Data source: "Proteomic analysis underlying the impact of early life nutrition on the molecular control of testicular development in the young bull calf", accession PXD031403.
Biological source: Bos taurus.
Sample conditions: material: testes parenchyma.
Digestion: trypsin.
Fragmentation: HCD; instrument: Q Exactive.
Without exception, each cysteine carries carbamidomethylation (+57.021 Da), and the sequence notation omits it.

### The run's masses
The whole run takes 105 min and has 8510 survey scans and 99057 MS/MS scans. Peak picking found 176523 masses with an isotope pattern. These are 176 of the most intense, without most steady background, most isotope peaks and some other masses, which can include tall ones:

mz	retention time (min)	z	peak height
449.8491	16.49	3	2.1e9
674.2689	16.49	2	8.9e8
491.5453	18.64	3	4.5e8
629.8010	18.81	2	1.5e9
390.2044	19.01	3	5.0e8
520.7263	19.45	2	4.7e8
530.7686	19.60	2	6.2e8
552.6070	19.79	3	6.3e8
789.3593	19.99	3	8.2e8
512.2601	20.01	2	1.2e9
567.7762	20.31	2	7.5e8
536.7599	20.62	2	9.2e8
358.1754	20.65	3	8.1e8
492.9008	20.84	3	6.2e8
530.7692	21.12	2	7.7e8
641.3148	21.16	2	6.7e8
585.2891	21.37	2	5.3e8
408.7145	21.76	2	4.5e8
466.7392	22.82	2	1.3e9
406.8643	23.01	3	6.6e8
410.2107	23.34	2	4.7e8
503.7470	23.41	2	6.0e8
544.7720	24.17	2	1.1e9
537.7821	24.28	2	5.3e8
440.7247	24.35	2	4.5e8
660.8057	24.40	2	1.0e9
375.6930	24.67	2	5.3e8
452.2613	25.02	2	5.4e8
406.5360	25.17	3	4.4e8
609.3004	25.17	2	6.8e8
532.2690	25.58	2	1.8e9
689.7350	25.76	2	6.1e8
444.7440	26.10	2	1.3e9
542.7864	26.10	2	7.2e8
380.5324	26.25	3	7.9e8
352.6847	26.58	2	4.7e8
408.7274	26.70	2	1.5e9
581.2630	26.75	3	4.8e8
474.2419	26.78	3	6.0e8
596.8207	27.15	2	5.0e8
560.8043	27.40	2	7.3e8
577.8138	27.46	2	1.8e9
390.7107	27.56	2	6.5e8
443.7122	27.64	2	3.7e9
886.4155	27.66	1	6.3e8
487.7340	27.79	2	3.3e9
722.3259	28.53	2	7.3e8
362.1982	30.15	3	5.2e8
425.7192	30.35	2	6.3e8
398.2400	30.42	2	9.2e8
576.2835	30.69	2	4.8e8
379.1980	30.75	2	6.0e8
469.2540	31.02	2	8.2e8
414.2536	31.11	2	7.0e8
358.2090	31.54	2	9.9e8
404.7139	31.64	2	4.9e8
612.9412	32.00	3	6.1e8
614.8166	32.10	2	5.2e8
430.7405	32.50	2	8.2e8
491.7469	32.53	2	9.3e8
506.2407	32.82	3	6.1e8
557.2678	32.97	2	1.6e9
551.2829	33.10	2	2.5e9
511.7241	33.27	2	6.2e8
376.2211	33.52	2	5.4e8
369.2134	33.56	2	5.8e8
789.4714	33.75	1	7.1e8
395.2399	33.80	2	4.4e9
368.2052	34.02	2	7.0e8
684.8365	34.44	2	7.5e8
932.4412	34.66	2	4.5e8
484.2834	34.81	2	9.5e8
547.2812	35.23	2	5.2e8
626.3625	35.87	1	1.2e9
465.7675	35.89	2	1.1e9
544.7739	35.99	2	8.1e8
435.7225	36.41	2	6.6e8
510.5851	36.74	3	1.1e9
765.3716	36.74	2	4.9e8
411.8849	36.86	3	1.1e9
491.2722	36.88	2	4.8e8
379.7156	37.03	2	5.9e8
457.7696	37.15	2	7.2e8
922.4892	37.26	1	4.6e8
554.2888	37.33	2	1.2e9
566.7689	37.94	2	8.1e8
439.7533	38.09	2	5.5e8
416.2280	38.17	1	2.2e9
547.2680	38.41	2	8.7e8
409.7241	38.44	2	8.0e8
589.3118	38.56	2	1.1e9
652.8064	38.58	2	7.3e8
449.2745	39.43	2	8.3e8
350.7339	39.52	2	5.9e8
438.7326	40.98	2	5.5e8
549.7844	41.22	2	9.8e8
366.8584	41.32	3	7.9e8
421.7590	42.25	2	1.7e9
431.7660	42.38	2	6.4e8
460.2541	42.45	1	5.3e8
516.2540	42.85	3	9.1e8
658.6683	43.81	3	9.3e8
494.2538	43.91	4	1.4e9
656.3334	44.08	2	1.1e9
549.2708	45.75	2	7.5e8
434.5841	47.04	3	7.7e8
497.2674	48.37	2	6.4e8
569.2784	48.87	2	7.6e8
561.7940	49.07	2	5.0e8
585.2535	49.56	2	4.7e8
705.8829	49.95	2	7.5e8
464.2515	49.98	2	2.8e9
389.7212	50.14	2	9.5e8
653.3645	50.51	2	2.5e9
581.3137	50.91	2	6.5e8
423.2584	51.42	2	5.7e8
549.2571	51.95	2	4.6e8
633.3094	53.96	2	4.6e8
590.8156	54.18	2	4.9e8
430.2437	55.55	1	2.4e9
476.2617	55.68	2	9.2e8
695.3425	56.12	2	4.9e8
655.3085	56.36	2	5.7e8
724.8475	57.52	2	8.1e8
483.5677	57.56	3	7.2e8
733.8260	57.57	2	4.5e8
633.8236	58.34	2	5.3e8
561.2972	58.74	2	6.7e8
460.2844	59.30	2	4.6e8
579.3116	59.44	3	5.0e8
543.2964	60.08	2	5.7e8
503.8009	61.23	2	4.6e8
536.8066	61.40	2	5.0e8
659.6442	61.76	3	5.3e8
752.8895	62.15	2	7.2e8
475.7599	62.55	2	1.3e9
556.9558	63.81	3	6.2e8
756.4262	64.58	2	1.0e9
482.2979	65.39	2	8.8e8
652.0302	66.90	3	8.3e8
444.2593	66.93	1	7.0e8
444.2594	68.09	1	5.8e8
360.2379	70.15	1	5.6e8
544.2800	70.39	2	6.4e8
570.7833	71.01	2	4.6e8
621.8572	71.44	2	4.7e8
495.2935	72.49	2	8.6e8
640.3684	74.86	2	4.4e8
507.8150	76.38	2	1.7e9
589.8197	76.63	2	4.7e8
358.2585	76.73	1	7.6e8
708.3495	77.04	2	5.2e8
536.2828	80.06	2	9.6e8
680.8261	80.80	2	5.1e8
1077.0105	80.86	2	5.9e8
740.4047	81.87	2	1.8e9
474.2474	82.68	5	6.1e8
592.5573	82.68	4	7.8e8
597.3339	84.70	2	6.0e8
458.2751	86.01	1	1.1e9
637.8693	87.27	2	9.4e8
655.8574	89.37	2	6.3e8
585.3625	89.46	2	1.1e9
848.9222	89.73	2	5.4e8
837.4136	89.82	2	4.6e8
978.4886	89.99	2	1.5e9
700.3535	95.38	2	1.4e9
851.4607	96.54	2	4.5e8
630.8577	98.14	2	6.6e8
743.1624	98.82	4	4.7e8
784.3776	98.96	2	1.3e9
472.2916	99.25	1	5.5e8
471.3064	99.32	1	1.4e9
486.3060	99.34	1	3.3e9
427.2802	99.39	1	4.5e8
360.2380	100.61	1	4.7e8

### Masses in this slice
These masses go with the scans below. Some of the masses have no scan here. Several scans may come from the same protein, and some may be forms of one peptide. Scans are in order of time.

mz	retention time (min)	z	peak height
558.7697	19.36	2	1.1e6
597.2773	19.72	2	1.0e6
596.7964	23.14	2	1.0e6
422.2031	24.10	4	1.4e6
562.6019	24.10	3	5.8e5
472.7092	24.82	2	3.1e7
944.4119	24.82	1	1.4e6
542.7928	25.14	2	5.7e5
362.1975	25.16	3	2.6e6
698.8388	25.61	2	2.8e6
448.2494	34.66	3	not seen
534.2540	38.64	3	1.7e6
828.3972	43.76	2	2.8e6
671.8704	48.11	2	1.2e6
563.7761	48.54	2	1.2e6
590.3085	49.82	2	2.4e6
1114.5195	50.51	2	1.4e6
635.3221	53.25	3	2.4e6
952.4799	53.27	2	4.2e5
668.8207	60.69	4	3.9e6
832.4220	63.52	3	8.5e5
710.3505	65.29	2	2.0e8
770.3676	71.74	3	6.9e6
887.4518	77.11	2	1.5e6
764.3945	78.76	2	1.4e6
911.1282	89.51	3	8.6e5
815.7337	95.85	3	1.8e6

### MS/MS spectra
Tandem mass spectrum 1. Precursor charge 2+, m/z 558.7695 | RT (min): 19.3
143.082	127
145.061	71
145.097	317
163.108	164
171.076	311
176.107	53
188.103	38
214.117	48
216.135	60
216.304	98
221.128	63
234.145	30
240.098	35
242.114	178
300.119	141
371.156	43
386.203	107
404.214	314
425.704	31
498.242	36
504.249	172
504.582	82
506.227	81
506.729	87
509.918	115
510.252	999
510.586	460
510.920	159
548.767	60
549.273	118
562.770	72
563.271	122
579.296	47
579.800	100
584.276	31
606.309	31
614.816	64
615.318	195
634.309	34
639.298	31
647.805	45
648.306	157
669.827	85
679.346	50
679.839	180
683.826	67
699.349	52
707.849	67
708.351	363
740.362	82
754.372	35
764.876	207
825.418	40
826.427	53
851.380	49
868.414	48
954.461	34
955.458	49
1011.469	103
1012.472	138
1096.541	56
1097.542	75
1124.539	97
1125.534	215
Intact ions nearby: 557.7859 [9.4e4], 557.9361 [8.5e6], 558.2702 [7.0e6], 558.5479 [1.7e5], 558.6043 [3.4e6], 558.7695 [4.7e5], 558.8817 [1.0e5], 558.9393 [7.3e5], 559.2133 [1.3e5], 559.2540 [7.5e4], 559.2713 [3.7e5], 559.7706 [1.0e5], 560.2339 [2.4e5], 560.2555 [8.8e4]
Fragment assignments: y2-H2O 216.135, a2 221.128, y2 234.145, y7-H2O^2 425.704, y6 740.362, y7-NH3 851.380, y7 868.414
Peptide call: FTQYQNTSK
Assignment confidence: 90%
From: Golgin A4 (GOLGA4, A0A3Q1N365)

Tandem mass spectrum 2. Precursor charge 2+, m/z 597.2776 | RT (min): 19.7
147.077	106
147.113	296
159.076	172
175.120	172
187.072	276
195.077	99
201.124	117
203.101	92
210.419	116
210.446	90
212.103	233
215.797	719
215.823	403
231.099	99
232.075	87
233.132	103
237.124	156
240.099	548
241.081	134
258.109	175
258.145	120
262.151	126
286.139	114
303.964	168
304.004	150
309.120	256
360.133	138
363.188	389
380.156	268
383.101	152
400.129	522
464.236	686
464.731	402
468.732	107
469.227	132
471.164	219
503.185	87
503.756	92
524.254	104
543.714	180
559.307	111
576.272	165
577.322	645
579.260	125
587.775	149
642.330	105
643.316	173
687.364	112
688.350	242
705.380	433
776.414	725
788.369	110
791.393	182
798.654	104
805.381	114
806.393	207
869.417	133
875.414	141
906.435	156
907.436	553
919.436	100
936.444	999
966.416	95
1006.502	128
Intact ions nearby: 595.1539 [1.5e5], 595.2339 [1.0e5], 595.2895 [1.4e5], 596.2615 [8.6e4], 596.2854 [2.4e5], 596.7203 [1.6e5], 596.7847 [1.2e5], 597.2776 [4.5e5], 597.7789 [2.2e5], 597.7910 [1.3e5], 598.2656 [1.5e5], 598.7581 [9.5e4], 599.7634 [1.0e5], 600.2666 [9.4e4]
Fragment assignments: y1 147.113, CA internal 232.075, b2-H2O 240.099, b2-NH3 241.081, b2 258.109, y2-H2O 258.145, QCA internal 360.133, y3 363.188, b3-H2O 400.129, y4 464.236, y8^2 468.732, b4-H2O 471.164, y5-H2O 559.307, y5 577.322, y6-H2O 687.364, y6-NH3 688.350, y6 705.380, y7 776.414, y8 936.444
Peptide call: EQCAQLTSEK
Assignment confidence: 99%
From: Golgin A4 (GOLGA4, A0A3Q1N365)

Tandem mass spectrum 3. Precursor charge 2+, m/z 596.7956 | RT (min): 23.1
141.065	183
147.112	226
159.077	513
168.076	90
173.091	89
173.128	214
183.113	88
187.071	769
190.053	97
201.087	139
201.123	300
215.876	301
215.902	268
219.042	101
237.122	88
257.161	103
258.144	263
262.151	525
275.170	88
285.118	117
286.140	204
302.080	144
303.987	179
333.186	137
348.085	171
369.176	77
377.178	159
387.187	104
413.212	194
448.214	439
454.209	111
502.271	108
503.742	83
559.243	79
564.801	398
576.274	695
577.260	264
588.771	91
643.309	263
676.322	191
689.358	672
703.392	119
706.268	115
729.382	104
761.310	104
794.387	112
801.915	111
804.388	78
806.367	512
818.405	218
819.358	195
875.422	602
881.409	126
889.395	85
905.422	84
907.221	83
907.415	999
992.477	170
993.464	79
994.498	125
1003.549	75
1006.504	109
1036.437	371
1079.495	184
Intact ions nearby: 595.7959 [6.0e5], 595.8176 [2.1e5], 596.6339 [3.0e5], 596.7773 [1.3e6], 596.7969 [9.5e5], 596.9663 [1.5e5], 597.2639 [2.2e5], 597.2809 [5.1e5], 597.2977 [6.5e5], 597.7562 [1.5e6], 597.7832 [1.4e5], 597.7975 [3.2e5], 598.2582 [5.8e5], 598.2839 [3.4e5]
Fragment assignments: a2 173.128, b2-H2O 183.113, b2 201.123, y3 333.186, y4 448.214, y5-H2O 559.243, y5 577.260, y6 676.322, y7 804.388, y8 905.422, y9 992.477, y10 1079.495
Peptide call: ISSTQVEDTGR
Assignment confidence: 99%
From: Hemicentin-1 (HMCN1, E1BE11)

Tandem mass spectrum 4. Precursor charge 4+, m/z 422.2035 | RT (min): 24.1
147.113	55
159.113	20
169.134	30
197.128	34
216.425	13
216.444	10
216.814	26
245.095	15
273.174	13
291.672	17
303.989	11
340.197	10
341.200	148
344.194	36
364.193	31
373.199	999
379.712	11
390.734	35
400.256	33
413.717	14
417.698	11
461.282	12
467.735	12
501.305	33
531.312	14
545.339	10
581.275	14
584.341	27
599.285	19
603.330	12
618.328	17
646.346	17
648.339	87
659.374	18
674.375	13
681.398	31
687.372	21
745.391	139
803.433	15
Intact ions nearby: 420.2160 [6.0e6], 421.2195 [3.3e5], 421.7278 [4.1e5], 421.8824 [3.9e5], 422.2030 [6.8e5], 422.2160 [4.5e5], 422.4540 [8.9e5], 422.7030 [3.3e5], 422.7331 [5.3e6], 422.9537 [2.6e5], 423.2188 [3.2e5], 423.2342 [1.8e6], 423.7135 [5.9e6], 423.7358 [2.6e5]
Fragment assignments: y1 147.113, y4^2 273.174, precursor-H2O^4 417.698, y7^2 467.735, y4 545.339, y5 674.375, y6 803.433
Peptide call: QQHQTEMEELREK
Assignment confidence: 90%
From: Golgin A4 (GOLGA4, A0A3Q1N365)

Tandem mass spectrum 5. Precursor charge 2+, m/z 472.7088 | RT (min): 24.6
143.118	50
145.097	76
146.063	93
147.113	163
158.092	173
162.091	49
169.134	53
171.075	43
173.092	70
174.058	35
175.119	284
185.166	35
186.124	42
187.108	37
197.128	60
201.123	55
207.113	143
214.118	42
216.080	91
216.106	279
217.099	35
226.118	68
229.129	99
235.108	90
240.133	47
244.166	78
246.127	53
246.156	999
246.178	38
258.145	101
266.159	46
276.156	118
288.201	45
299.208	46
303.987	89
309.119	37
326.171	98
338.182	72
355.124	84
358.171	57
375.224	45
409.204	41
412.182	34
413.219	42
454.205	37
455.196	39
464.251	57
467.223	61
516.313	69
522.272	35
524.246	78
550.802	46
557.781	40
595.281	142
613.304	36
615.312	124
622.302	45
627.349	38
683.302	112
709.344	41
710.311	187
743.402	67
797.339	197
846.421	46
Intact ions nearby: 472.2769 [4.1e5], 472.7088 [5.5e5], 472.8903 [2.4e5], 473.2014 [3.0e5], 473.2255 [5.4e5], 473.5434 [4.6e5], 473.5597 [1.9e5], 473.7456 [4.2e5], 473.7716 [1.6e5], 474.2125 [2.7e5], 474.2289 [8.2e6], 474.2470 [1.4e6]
Fragment assignments: y1-NH3 158.092, y1 175.119, a2 207.113, b2-H2O 217.099, b2 235.108, y2 338.182, y3 467.223, y4 524.246, y5 595.281, y6 710.311, y7 797.339
Peptide call: FSDAGEYR
Assignment confidence: 99%
From: Hemicentin-1 (HMCN1, E1BE11)

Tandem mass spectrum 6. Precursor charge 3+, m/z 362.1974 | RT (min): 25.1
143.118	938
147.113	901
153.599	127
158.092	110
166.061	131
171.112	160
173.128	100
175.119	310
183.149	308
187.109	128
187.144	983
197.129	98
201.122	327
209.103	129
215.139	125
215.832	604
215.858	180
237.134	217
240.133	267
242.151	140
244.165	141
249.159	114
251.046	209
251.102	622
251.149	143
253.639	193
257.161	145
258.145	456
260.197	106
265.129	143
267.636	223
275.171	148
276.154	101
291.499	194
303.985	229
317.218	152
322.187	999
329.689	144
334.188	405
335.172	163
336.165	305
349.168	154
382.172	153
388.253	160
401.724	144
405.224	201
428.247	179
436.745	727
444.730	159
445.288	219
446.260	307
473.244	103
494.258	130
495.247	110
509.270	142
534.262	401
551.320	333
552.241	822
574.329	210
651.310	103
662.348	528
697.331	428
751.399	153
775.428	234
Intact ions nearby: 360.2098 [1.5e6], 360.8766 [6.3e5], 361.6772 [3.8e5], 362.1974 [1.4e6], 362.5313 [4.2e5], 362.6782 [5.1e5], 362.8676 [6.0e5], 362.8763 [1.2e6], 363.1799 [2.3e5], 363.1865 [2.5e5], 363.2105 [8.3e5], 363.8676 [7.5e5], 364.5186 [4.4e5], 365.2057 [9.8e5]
Fragment assignments: y1 147.113, b2 197.129, y2-H2O 257.161, y2-NH3 258.145, b5^2 267.636, y2 275.171, b3 334.188, b6^2 349.168, y3 388.253, b4 405.224, y7^2 444.730, y8^2 494.258, b5 534.262, y4 551.320, y5-H2O 662.348, b6 697.331, y6 751.399
Peptide call: PVHAEYLQK
Assignment confidence: 99%
From: Diphosphoinositol polyphosphate phosphohydrolase 3-beta (NUDT11, Q58CW0)

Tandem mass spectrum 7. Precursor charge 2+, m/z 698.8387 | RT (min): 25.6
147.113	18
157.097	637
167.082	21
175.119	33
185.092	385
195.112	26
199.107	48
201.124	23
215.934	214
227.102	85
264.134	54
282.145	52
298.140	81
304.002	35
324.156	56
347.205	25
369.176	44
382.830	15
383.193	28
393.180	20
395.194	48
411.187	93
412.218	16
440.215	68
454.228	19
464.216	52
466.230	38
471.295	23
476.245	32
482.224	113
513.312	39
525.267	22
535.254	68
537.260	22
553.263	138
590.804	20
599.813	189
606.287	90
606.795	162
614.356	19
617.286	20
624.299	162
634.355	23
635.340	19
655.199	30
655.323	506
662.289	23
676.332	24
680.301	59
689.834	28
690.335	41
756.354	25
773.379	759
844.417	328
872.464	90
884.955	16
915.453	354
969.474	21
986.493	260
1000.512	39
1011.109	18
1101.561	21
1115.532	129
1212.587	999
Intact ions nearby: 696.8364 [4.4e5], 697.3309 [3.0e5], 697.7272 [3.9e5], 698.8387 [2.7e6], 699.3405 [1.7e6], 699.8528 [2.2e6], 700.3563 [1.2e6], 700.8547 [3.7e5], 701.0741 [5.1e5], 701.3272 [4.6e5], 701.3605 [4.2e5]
Fragment assignments: a2 157.097, b2-H2O 167.082, y1 175.119, b2 185.092, PP internal 195.112, PE-CO internal 199.107, PE internal 227.102, b3-H2O 264.134, b3 282.145, PEA internal 298.140, PPE internal 324.156, y3 347.205, PEAA internal 369.176, a4 383.193, b4-H2O 393.180, PPEA internal 395.194, b4 411.187, PEAAA internal 440.215, a5 454.228, b5-H2O 464.216, PPEAA internal 466.230, y4 476.245, b5 482.224, a6 525.267, b6-H2O 535.254, b6 553.263, b7-H2O 606.287, y12^2 606.795, b7 624.299, y13^2 655.323, y6 676.332, precursor-H2O^2 689.834, precursor-H2O^2 M+1 690.335, y7-NH3 756.354, y7 773.379, y8 844.417, y9 915.453, y10 986.493, y11 1115.532, y12 1212.587
Peptide call: SPPEAAAPAEETAR
Assignment confidence: 99%
From: SH3 domain binding protein 1 (SH3BP1, E1BH11)

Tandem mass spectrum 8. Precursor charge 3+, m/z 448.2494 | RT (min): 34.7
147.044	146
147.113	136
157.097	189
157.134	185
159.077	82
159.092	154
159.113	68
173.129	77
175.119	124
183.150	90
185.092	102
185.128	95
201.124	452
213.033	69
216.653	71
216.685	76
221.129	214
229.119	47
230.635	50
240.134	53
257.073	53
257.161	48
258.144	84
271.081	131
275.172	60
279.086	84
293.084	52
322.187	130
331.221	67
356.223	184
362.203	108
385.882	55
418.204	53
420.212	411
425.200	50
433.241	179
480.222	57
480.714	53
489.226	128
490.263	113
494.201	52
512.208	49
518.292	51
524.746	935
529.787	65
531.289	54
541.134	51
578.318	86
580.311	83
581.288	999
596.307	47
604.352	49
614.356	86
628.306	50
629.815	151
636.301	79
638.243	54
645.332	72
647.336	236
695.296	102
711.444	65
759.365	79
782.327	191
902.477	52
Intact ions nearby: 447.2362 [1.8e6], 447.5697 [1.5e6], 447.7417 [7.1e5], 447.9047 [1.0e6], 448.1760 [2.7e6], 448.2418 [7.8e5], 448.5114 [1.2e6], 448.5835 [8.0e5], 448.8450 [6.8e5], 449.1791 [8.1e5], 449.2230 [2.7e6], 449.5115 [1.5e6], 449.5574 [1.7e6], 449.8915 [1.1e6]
Fragment assignments: y1 147.113, a2 157.134, b2 185.128, y3 362.203, y8 902.477
Peptide call: ALQQLQGELQSK
Assignment confidence: 75%
Other contenders: ALQQLQGELSQK (10%)
From: Phosphodiesterase 4D interacting protein (PDE4DIP, A0A3Q1LKW4), if the peptide is right
Likely interfering peptide: HGESTWNLENR (3+), giving y1 175.119, y3 418.204, b5 512.208, y4 531.289, y5 645.332

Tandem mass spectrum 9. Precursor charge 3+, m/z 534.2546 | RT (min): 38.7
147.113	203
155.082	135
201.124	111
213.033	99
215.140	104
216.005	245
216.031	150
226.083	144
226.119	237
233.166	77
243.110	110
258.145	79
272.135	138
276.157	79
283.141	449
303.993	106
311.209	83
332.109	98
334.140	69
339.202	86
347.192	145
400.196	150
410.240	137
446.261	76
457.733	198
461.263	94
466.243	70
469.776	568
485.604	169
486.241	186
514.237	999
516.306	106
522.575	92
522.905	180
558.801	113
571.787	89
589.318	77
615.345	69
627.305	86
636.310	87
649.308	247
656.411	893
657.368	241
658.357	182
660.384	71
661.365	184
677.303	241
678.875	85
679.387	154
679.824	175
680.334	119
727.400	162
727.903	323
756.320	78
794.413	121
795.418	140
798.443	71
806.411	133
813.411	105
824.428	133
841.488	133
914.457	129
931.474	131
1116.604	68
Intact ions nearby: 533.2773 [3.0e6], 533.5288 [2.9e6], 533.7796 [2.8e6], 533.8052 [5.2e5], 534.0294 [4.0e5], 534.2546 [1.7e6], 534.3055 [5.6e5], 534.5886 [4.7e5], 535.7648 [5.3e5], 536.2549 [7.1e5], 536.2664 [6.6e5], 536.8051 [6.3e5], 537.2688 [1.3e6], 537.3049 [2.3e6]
Fragment assignments: y1 147.113, b2-NH3 226.083, b2 243.110, y2-H2O 258.145, y2 276.157, y3 347.192, y8^2 457.733, y10^2 571.787, y5 589.318, y11-H2O^2 627.305, y11^2 636.310, y12^2 679.824, y7 813.411, y8 914.457
Peptide call: NQSEDLTSHLEAEK
Assignment confidence: 99%
From: Golgin A4 (GOLGA4, A0A3Q1N365)
Likely interfering peptide: RDQNYPGAIAIHHPNVAEK (4+), giving b2 272.135, b3 400.196, y4 446.261, b4 514.237, b5 677.303, y7 794.413, y8 931.474

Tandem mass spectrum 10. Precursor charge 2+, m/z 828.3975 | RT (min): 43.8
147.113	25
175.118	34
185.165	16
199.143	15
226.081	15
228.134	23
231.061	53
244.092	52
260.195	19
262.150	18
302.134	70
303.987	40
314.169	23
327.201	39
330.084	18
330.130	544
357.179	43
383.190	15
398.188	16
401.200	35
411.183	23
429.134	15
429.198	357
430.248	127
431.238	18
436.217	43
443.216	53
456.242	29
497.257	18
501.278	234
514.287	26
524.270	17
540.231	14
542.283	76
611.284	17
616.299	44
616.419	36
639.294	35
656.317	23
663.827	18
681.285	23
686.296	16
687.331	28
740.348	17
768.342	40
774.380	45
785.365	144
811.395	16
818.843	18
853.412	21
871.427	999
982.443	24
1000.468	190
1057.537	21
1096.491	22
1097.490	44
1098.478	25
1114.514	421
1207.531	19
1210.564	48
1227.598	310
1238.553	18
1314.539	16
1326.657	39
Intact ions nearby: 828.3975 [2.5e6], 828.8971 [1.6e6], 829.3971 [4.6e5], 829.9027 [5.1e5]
Fragment assignments: y1 175.118, VV internal 199.143, NE-H2O internal 226.081, LN internal 228.134, b2 231.061, NE internal 244.092, y2 262.150, a3 302.134, DVV internal 314.169, VLN internal 327.201, b3 330.130, LNE internal 357.179, a4 401.200, b4-H2O 411.183, b4 429.198, y4 430.248, y9^2 436.217, VLNE internal 456.242, y5 501.278, a5 514.287, b5-H2O 524.270, b5 542.283, y6 616.299, b6-NH3 639.294, b6 656.317, y13^2 663.827, y7 687.331, b7-NH3 768.342, y8 774.380, b7 785.365, y9-H2O 853.412, y9 871.427, y10-H2O 982.443, y10 1000.468, y11-H2O 1096.491, y11-NH3 1097.490, y11 1114.514, y12-NH3 1210.564, y12 1227.598, y13 1326.657
Peptide call: DDVVLNEPSADAPASR
Assignment confidence: 99%
From: a variant or close relative of Integral membrane protein 2B (ITM2B, Q3T0P7)

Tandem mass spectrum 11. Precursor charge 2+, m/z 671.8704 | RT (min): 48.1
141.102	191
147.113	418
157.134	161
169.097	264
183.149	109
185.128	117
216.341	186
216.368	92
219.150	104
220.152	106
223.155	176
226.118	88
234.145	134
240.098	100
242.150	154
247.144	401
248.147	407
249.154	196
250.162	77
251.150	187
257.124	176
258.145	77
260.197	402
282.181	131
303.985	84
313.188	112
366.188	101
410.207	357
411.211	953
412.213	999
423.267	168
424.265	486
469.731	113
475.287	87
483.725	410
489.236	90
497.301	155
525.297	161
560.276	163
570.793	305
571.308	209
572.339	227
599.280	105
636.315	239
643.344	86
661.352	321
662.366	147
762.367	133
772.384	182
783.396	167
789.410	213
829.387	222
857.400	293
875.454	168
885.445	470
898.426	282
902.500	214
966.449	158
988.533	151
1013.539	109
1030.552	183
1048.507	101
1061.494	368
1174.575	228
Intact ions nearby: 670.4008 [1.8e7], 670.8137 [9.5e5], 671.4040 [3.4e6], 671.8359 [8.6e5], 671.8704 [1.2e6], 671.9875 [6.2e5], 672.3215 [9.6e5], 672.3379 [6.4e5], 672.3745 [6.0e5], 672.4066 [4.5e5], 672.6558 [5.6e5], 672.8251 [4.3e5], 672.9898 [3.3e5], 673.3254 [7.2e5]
Fragment assignments: y1 147.113, a2 157.134, b2 185.128, y2 234.145, b3 313.188, y4 475.287, y6-H2O 643.344, y6 661.352, y7-NH3 772.384, y7 789.410, y8 902.500, y9 1030.552
Peptide call: ALQQLQGELQSK
Assignment confidence: 99%
From: Phosphodiesterase 4D interacting protein (PDE4DIP, A0A3Q1LKW4)

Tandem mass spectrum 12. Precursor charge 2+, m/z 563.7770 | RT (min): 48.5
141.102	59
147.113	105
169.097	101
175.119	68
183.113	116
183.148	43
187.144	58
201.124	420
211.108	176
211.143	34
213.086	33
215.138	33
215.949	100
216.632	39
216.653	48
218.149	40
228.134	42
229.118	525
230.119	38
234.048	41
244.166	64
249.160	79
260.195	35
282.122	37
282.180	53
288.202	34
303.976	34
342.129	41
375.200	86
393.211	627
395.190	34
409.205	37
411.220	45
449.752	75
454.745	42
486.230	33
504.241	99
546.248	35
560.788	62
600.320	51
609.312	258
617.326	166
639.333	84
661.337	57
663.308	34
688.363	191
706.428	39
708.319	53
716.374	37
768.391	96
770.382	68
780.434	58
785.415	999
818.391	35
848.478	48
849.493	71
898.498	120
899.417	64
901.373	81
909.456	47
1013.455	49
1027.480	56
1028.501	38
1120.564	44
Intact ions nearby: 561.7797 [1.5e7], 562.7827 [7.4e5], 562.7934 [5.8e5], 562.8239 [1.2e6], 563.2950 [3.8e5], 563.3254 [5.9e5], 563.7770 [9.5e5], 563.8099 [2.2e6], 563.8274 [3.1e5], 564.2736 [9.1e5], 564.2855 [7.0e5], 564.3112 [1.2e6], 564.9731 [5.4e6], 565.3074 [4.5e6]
Fragment assignments: y1 147.113, b2-NH3 211.108, b2 228.134, y2 260.195, y5 639.333, y6 770.382, y7 899.417, y8 1013.455
Peptide call: LNEMSYELK
Assignment confidence: 90%
From: Phosphodiesterase 4D interacting protein (PDE4DIP, A0A3Q1LKW4)

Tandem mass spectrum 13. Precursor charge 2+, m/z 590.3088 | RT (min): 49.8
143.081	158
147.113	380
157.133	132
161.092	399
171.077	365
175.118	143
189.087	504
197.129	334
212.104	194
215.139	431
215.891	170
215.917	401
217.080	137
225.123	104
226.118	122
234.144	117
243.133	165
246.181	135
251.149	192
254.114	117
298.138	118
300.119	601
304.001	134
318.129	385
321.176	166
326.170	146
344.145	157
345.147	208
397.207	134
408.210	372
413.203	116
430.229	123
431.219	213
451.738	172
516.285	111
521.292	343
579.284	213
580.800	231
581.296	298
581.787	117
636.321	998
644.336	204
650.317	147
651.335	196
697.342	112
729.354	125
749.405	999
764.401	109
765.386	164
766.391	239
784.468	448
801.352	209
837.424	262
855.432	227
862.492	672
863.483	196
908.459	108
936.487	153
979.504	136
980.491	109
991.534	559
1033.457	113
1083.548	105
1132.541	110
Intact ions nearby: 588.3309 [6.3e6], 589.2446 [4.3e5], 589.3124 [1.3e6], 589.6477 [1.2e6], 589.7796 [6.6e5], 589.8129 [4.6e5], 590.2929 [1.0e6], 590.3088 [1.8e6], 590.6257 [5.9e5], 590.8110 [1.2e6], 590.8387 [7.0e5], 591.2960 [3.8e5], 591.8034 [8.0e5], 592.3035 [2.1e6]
Fragment assignments: y1 147.113, a2 161.092, b2-H2O 171.077, b2 189.087, EL-CO internal 215.139, SE internal 217.080, EL-H2O internal 225.123, y2 234.144, EL internal 243.133, b3-H2O 300.119, b3 318.129, y3 321.176, y4 408.210, b4-H2O 413.203, b4 431.219, y5 521.292, precursor-H2O^2 581.296, precursor-NH3^2 581.787, y6 636.321, y7 749.405, y8 862.492, y9 991.534
Peptide call: TSELIDISSSK
Assignment confidence: 99%
From: Golgin A4 (GOLGA4, A0A3Q1N365)

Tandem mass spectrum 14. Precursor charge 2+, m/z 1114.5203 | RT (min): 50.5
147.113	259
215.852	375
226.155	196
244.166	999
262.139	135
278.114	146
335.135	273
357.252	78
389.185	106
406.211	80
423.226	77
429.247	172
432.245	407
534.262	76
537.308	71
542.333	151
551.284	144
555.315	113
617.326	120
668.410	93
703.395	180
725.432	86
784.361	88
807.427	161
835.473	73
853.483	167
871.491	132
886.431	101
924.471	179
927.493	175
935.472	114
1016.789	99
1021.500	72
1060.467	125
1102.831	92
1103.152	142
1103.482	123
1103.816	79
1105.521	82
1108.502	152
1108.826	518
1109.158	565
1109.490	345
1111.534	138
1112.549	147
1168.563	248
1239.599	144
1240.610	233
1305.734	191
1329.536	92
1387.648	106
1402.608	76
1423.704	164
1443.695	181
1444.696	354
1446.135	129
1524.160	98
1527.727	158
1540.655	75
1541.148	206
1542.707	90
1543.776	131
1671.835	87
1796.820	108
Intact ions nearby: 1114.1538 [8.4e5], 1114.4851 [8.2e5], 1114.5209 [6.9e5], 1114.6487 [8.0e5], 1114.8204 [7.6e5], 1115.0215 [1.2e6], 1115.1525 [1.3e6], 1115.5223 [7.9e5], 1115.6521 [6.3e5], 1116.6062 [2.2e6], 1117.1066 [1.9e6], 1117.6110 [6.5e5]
Fragment assignments: none
Peptide call: no confident match

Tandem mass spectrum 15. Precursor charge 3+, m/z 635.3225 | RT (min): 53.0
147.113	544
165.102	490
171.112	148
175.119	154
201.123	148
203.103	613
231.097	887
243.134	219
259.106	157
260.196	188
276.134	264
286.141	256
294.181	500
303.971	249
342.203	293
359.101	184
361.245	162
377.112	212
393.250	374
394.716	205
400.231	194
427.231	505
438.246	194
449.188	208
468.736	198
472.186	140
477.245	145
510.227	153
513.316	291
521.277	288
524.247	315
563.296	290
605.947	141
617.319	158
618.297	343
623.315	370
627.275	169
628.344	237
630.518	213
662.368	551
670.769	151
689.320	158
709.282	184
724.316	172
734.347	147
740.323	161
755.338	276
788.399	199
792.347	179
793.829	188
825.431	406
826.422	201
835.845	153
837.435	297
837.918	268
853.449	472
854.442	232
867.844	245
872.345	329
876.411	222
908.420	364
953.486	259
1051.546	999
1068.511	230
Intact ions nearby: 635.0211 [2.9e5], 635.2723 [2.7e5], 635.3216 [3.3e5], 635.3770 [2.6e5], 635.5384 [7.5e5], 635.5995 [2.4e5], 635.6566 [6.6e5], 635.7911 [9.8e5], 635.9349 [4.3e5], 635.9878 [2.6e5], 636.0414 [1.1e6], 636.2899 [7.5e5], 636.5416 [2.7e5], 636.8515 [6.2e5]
Fragment assignments: y1 175.119, a2 203.103, b2 231.097, y3 400.231, y7^2 427.231, y4 513.316, y5 628.344, b7 740.323, y15^2 837.435, y7 853.449, y9 1051.546
Peptide call: TEVTGDHIPTPQDLPQR
Assignment confidence: 99%
From: cAMP-regulated phosphoprotein 19 (ARPP19, Q28055)

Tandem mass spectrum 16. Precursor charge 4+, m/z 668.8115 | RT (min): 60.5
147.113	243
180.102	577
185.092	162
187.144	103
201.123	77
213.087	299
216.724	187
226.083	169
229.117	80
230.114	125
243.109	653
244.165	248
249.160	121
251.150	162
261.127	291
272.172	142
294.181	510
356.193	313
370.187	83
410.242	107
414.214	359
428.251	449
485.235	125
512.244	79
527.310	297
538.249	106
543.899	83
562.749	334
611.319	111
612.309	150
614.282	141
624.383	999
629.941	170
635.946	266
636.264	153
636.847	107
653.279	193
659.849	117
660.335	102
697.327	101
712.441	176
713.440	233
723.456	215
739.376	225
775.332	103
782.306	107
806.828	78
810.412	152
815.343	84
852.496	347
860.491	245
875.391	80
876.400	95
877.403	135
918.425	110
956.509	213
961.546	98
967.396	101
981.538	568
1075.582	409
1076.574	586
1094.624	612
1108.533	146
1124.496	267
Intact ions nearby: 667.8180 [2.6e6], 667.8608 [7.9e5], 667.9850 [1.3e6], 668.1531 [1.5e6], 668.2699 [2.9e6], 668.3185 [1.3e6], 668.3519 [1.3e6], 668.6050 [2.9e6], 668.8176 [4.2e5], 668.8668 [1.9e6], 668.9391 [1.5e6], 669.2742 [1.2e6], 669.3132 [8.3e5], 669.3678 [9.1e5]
Fragment assignments: y1 147.113, y2 294.181, b7^2 370.187, b5 512.244, b6 611.319, b7 739.376, y13^2 775.332, y15^2 875.391
Peptide call: STSHVVQPSSLSNMEADHNDLEFK
Assignment confidence: 90%
From: Golgin A4 (GOLGA4, A0A3Q1N365)

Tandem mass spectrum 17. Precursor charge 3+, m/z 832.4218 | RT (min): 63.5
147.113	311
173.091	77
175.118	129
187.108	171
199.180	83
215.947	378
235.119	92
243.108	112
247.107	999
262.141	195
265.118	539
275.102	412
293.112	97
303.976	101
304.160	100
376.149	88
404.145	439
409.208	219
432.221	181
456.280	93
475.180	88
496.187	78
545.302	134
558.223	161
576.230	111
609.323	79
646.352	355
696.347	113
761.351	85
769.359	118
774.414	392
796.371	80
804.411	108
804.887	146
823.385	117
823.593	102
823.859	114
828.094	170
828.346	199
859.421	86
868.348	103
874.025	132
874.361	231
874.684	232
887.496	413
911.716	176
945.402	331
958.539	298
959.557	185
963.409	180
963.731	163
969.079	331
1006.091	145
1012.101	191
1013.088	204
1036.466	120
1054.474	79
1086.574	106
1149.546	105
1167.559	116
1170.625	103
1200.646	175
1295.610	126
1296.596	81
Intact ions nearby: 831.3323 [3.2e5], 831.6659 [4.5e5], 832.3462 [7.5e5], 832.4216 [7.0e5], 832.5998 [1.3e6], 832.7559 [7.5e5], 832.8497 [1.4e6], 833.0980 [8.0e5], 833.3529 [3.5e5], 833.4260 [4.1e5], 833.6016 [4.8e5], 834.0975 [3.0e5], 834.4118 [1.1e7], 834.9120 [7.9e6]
Fragment assignments: y1 175.118, a2 199.180, y2 304.160, y3 432.221, LQTL internal 456.280, y4 545.302, y5 646.352, b14^2 769.359, y6 774.414, b15-NH3^2 796.371, b15^2 804.887, b7 823.385, y7 887.496, y8 958.539, b10-H2O 1036.466, b10 1054.474, y9 1086.574, b11-H2O 1149.546, b11 1167.559, y10 1200.646, b12 1295.610
Peptide call: IIQDHSEGSSLQNQALQTLQER
Assignment confidence: 99%
From: Golgin subfamily A member 5 (GOLGA5, A5D7A5)

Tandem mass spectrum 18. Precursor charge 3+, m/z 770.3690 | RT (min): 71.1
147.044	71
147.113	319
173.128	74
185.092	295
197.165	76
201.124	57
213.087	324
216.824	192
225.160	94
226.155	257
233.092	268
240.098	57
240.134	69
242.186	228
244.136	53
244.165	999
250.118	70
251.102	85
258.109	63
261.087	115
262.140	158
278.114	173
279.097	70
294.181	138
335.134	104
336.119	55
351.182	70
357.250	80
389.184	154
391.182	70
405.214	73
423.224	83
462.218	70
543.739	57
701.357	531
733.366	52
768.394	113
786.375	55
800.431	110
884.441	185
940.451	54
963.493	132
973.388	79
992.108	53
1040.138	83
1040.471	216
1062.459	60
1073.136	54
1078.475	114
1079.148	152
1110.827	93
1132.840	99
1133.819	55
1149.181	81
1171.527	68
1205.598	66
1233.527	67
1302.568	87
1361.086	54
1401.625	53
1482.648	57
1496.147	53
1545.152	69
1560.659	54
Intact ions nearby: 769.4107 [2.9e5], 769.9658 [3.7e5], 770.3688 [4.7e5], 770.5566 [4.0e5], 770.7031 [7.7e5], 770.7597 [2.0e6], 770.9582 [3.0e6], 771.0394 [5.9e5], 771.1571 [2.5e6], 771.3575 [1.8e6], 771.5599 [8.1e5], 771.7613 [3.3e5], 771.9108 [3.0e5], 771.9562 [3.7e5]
Fragment assignments: y6^2 351.182, y6 701.357, y7 800.431, y8 963.493, b10-H2O 973.388, y10 1205.598, b12 1233.527
Peptide call: QNSATESADSIEIYVPEAQTR
Assignment confidence: 90%
From: DLG associated protein 4 (DLGAP4, A0A3Q1NE17)

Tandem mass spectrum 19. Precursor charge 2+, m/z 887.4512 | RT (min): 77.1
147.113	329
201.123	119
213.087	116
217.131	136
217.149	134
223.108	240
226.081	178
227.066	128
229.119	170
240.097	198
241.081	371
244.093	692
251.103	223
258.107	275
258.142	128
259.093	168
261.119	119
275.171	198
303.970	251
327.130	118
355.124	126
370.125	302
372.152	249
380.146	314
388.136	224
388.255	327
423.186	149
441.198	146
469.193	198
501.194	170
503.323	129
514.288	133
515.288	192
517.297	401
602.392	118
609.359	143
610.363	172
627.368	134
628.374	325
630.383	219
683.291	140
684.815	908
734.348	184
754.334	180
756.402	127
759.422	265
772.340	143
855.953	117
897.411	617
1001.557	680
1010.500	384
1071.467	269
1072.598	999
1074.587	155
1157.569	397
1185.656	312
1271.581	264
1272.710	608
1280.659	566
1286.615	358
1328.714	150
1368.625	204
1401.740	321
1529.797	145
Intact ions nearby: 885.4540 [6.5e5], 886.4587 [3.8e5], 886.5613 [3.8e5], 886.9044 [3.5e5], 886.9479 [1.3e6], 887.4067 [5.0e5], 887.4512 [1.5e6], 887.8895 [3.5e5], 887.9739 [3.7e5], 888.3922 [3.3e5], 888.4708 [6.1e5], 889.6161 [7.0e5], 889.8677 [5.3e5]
Fragment assignments: y1 147.113, SL internal 201.123, b2-H2O 226.081, b2-NH3 227.066, QE-H2O internal 240.097, EE-H2O internal 241.081, b2 244.093, QE internal 258.107, y2-NH3 258.142, EE internal 259.093, y2 275.171, b3-NH3 355.124, b3 372.152, y3 388.255, b4 501.194, y4 517.297, y5 630.383, b6-H2O 683.291, b7-H2O 754.334, y13-H2O^2 756.402, y6 759.422, b7 772.340, y8 1001.557, y9 1072.598, y10 1185.656, y11 1272.710, b12-NH3 1368.625, y12 1401.740, y13 1529.797
Peptide call: DQQESLALEELELQK via the M+1 peak
Assignment confidence: 99%
From: Golgin A4 (GOLGA4, A0A3Q1N365)

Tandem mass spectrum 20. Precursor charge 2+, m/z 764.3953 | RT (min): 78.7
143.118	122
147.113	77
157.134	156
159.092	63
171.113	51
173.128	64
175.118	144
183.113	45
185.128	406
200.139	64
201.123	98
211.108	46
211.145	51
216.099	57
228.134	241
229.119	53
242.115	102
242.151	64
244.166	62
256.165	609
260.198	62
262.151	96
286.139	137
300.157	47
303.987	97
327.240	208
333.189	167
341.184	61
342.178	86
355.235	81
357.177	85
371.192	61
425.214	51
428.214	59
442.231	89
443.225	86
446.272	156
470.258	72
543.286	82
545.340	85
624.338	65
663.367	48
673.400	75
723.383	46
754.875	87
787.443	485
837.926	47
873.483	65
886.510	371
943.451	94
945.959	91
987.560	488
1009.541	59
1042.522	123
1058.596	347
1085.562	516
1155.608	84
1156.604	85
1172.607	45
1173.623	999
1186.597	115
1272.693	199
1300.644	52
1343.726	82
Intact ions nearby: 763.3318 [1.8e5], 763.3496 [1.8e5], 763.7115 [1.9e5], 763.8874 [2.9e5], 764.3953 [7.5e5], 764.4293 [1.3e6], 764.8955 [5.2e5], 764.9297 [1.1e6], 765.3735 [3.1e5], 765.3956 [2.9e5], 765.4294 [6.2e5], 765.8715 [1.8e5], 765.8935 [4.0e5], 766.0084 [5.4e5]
Fragment assignments: y1 147.113, immonium W 159.092, a2 200.139, b2-NH3 211.108, b2 228.134, y2 260.198, b3 342.178, b4-H2O 425.214, b4 443.225, y9^2 543.286, y7 873.483, y9 1085.562, y10 1186.597, y11 1300.644
Peptide call: LNNTPDADWLQLK
Assignment confidence: 99%
From: Solute carrier family 39 member 10 (SLC39A10, F1MM82)

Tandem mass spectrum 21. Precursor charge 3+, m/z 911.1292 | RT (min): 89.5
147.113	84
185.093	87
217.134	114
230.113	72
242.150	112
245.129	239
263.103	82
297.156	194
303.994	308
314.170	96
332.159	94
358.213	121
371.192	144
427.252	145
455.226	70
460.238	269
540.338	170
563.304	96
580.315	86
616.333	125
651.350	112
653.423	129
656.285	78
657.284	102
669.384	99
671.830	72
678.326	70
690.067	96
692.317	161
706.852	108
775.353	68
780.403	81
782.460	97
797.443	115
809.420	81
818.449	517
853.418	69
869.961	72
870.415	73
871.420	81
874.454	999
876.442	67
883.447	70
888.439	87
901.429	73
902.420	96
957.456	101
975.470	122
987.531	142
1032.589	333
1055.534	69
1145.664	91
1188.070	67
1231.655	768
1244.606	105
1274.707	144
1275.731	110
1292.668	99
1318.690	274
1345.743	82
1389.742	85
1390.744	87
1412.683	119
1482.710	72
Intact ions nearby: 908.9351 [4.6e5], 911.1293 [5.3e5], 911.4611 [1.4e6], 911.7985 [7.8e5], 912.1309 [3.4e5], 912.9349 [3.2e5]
Fragment assignments: y1 147.113, AAS internal 230.113, PAQ internal 297.156, SPF internal 332.159, PFI internal 358.213, b4-H2O 371.192, y5 563.304, y11^2 616.333, y6 678.326, b7 692.317, y17-H2O^2 869.961, b9-H2O 870.415, b9-H2O M+1 871.420, y8 874.454, b9 888.439, b10-H2O 957.456, b10 975.470, y9 987.531, y21-NH3^2 1055.534, y11 1231.655, y12 1318.690, y13 1389.742, y13 M+1 1390.744, b16-H2O 1482.710
Peptide call: VSTTTDSPVSPAQAASPFIPVDELSSK
Assignment confidence: 90%
From: FAM122A protein (FAM122A, A6QLK8)

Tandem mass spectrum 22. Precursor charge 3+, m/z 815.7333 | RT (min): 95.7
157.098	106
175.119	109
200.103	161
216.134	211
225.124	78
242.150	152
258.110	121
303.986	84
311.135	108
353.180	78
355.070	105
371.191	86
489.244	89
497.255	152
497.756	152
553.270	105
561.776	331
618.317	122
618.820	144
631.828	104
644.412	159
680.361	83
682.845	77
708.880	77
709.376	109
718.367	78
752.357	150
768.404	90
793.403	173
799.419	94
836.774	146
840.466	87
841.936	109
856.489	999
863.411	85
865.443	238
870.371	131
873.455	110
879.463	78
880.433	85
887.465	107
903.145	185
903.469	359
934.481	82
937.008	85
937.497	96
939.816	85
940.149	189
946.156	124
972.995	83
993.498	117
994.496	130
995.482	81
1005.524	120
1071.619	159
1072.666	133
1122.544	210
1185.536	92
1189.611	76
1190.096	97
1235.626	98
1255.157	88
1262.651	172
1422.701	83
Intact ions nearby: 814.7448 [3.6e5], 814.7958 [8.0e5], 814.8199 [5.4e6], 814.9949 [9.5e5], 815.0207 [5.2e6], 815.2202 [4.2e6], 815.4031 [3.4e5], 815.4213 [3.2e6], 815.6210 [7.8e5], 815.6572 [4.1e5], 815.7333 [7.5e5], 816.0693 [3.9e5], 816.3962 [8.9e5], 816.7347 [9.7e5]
Fragment assignments: none
Peptide call: unassigned
Some peaks fit a peptide that may have been co-isolated: KLHDEEIQELQAQIQEQHVQIDMDVSKPDLTAALR (5+), giving y1 175.119, y6 644.412, b6 752.357, y8 856.489, b7 865.443, b8 993.498, y10 1071.619, b9 1122.544, b10 1235.626

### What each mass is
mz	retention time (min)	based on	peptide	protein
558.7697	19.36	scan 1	FTQYQNTSK	GOLGA4
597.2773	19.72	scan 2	EQCAQLTSEK	GOLGA4
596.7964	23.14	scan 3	ISSTQVEDTGR	HMCN1
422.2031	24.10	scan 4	QQHQTEMEELREK	GOLGA4
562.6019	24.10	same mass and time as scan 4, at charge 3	QQHQTEMEELREK	GOLGA4
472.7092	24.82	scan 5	FSDAGEYR	HMCN1
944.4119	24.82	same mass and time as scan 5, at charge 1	FSDAGEYR	HMCN1
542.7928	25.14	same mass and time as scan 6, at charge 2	PVHAEYLQK	NUDT11
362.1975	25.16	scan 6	PVHAEYLQK	NUDT11
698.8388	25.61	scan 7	SPPEAAAPAEETAR	SH3BP1
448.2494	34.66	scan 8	ALQQLQGELQSK (uncertain)	PDE4DIP, if the peptide is right
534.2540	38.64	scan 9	NQSEDLTSHLEAEK	GOLGA4
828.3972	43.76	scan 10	DDVVLNEPSADAPASR	a variant or close relative of ITM2B
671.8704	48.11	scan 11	ALQQLQGELQSK	PDE4DIP
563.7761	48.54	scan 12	LNEMSYELK	PDE4DIP
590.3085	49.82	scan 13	TSELIDISSSK	GOLGA4
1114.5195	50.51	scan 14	unknown	-
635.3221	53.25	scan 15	TEVTGDHIPTPQDLPQR	ARPP19
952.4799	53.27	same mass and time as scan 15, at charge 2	TEVTGDHIPTPQDLPQR	ARPP19
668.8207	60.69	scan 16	STSHVVQPSSLSNMEADHNDLEFK	GOLGA4
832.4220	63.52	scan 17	IIQDHSEGSSLQNQALQTLQER	GOLGA5
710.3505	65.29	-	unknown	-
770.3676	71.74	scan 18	QNSATESADSIEIYVPEAQTR	DLGAP4
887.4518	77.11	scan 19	DQQESLALEELELQK via the M+1 peak	GOLGA4
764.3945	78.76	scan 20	LNNTPDADWLQLK	SLC39A10
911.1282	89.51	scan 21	VSTTTDSPVSPAQAASPFIPVDELSSK	FAM122A
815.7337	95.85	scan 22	unknown	-

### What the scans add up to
- Scans 1, 2, 4, 9, 13, 16 and 19: 7 peptides of Golgin A4 (GOLGA4, A0A3Q1N365). These scans cover residues 356-365, 578-592, 633-646, 684-696, 1280-1290, 1501-1509 and 1957-1980 of its 2359 residues.
- Scans 3 and 5: 2 peptides of Hemicentin-1 (HMCN1, E1BE11). These scans cover residues 583-590 and 3586-3596 of its 5635 residues.
- Scans 11 and 12: 2 peptides of Phosphodiesterase 4D interacting protein (PDE4DIP, A0A3Q1LKW4). These scans cover residues 424-432 and 565-576 of its 2520 residues. Scan 8 may belong here too.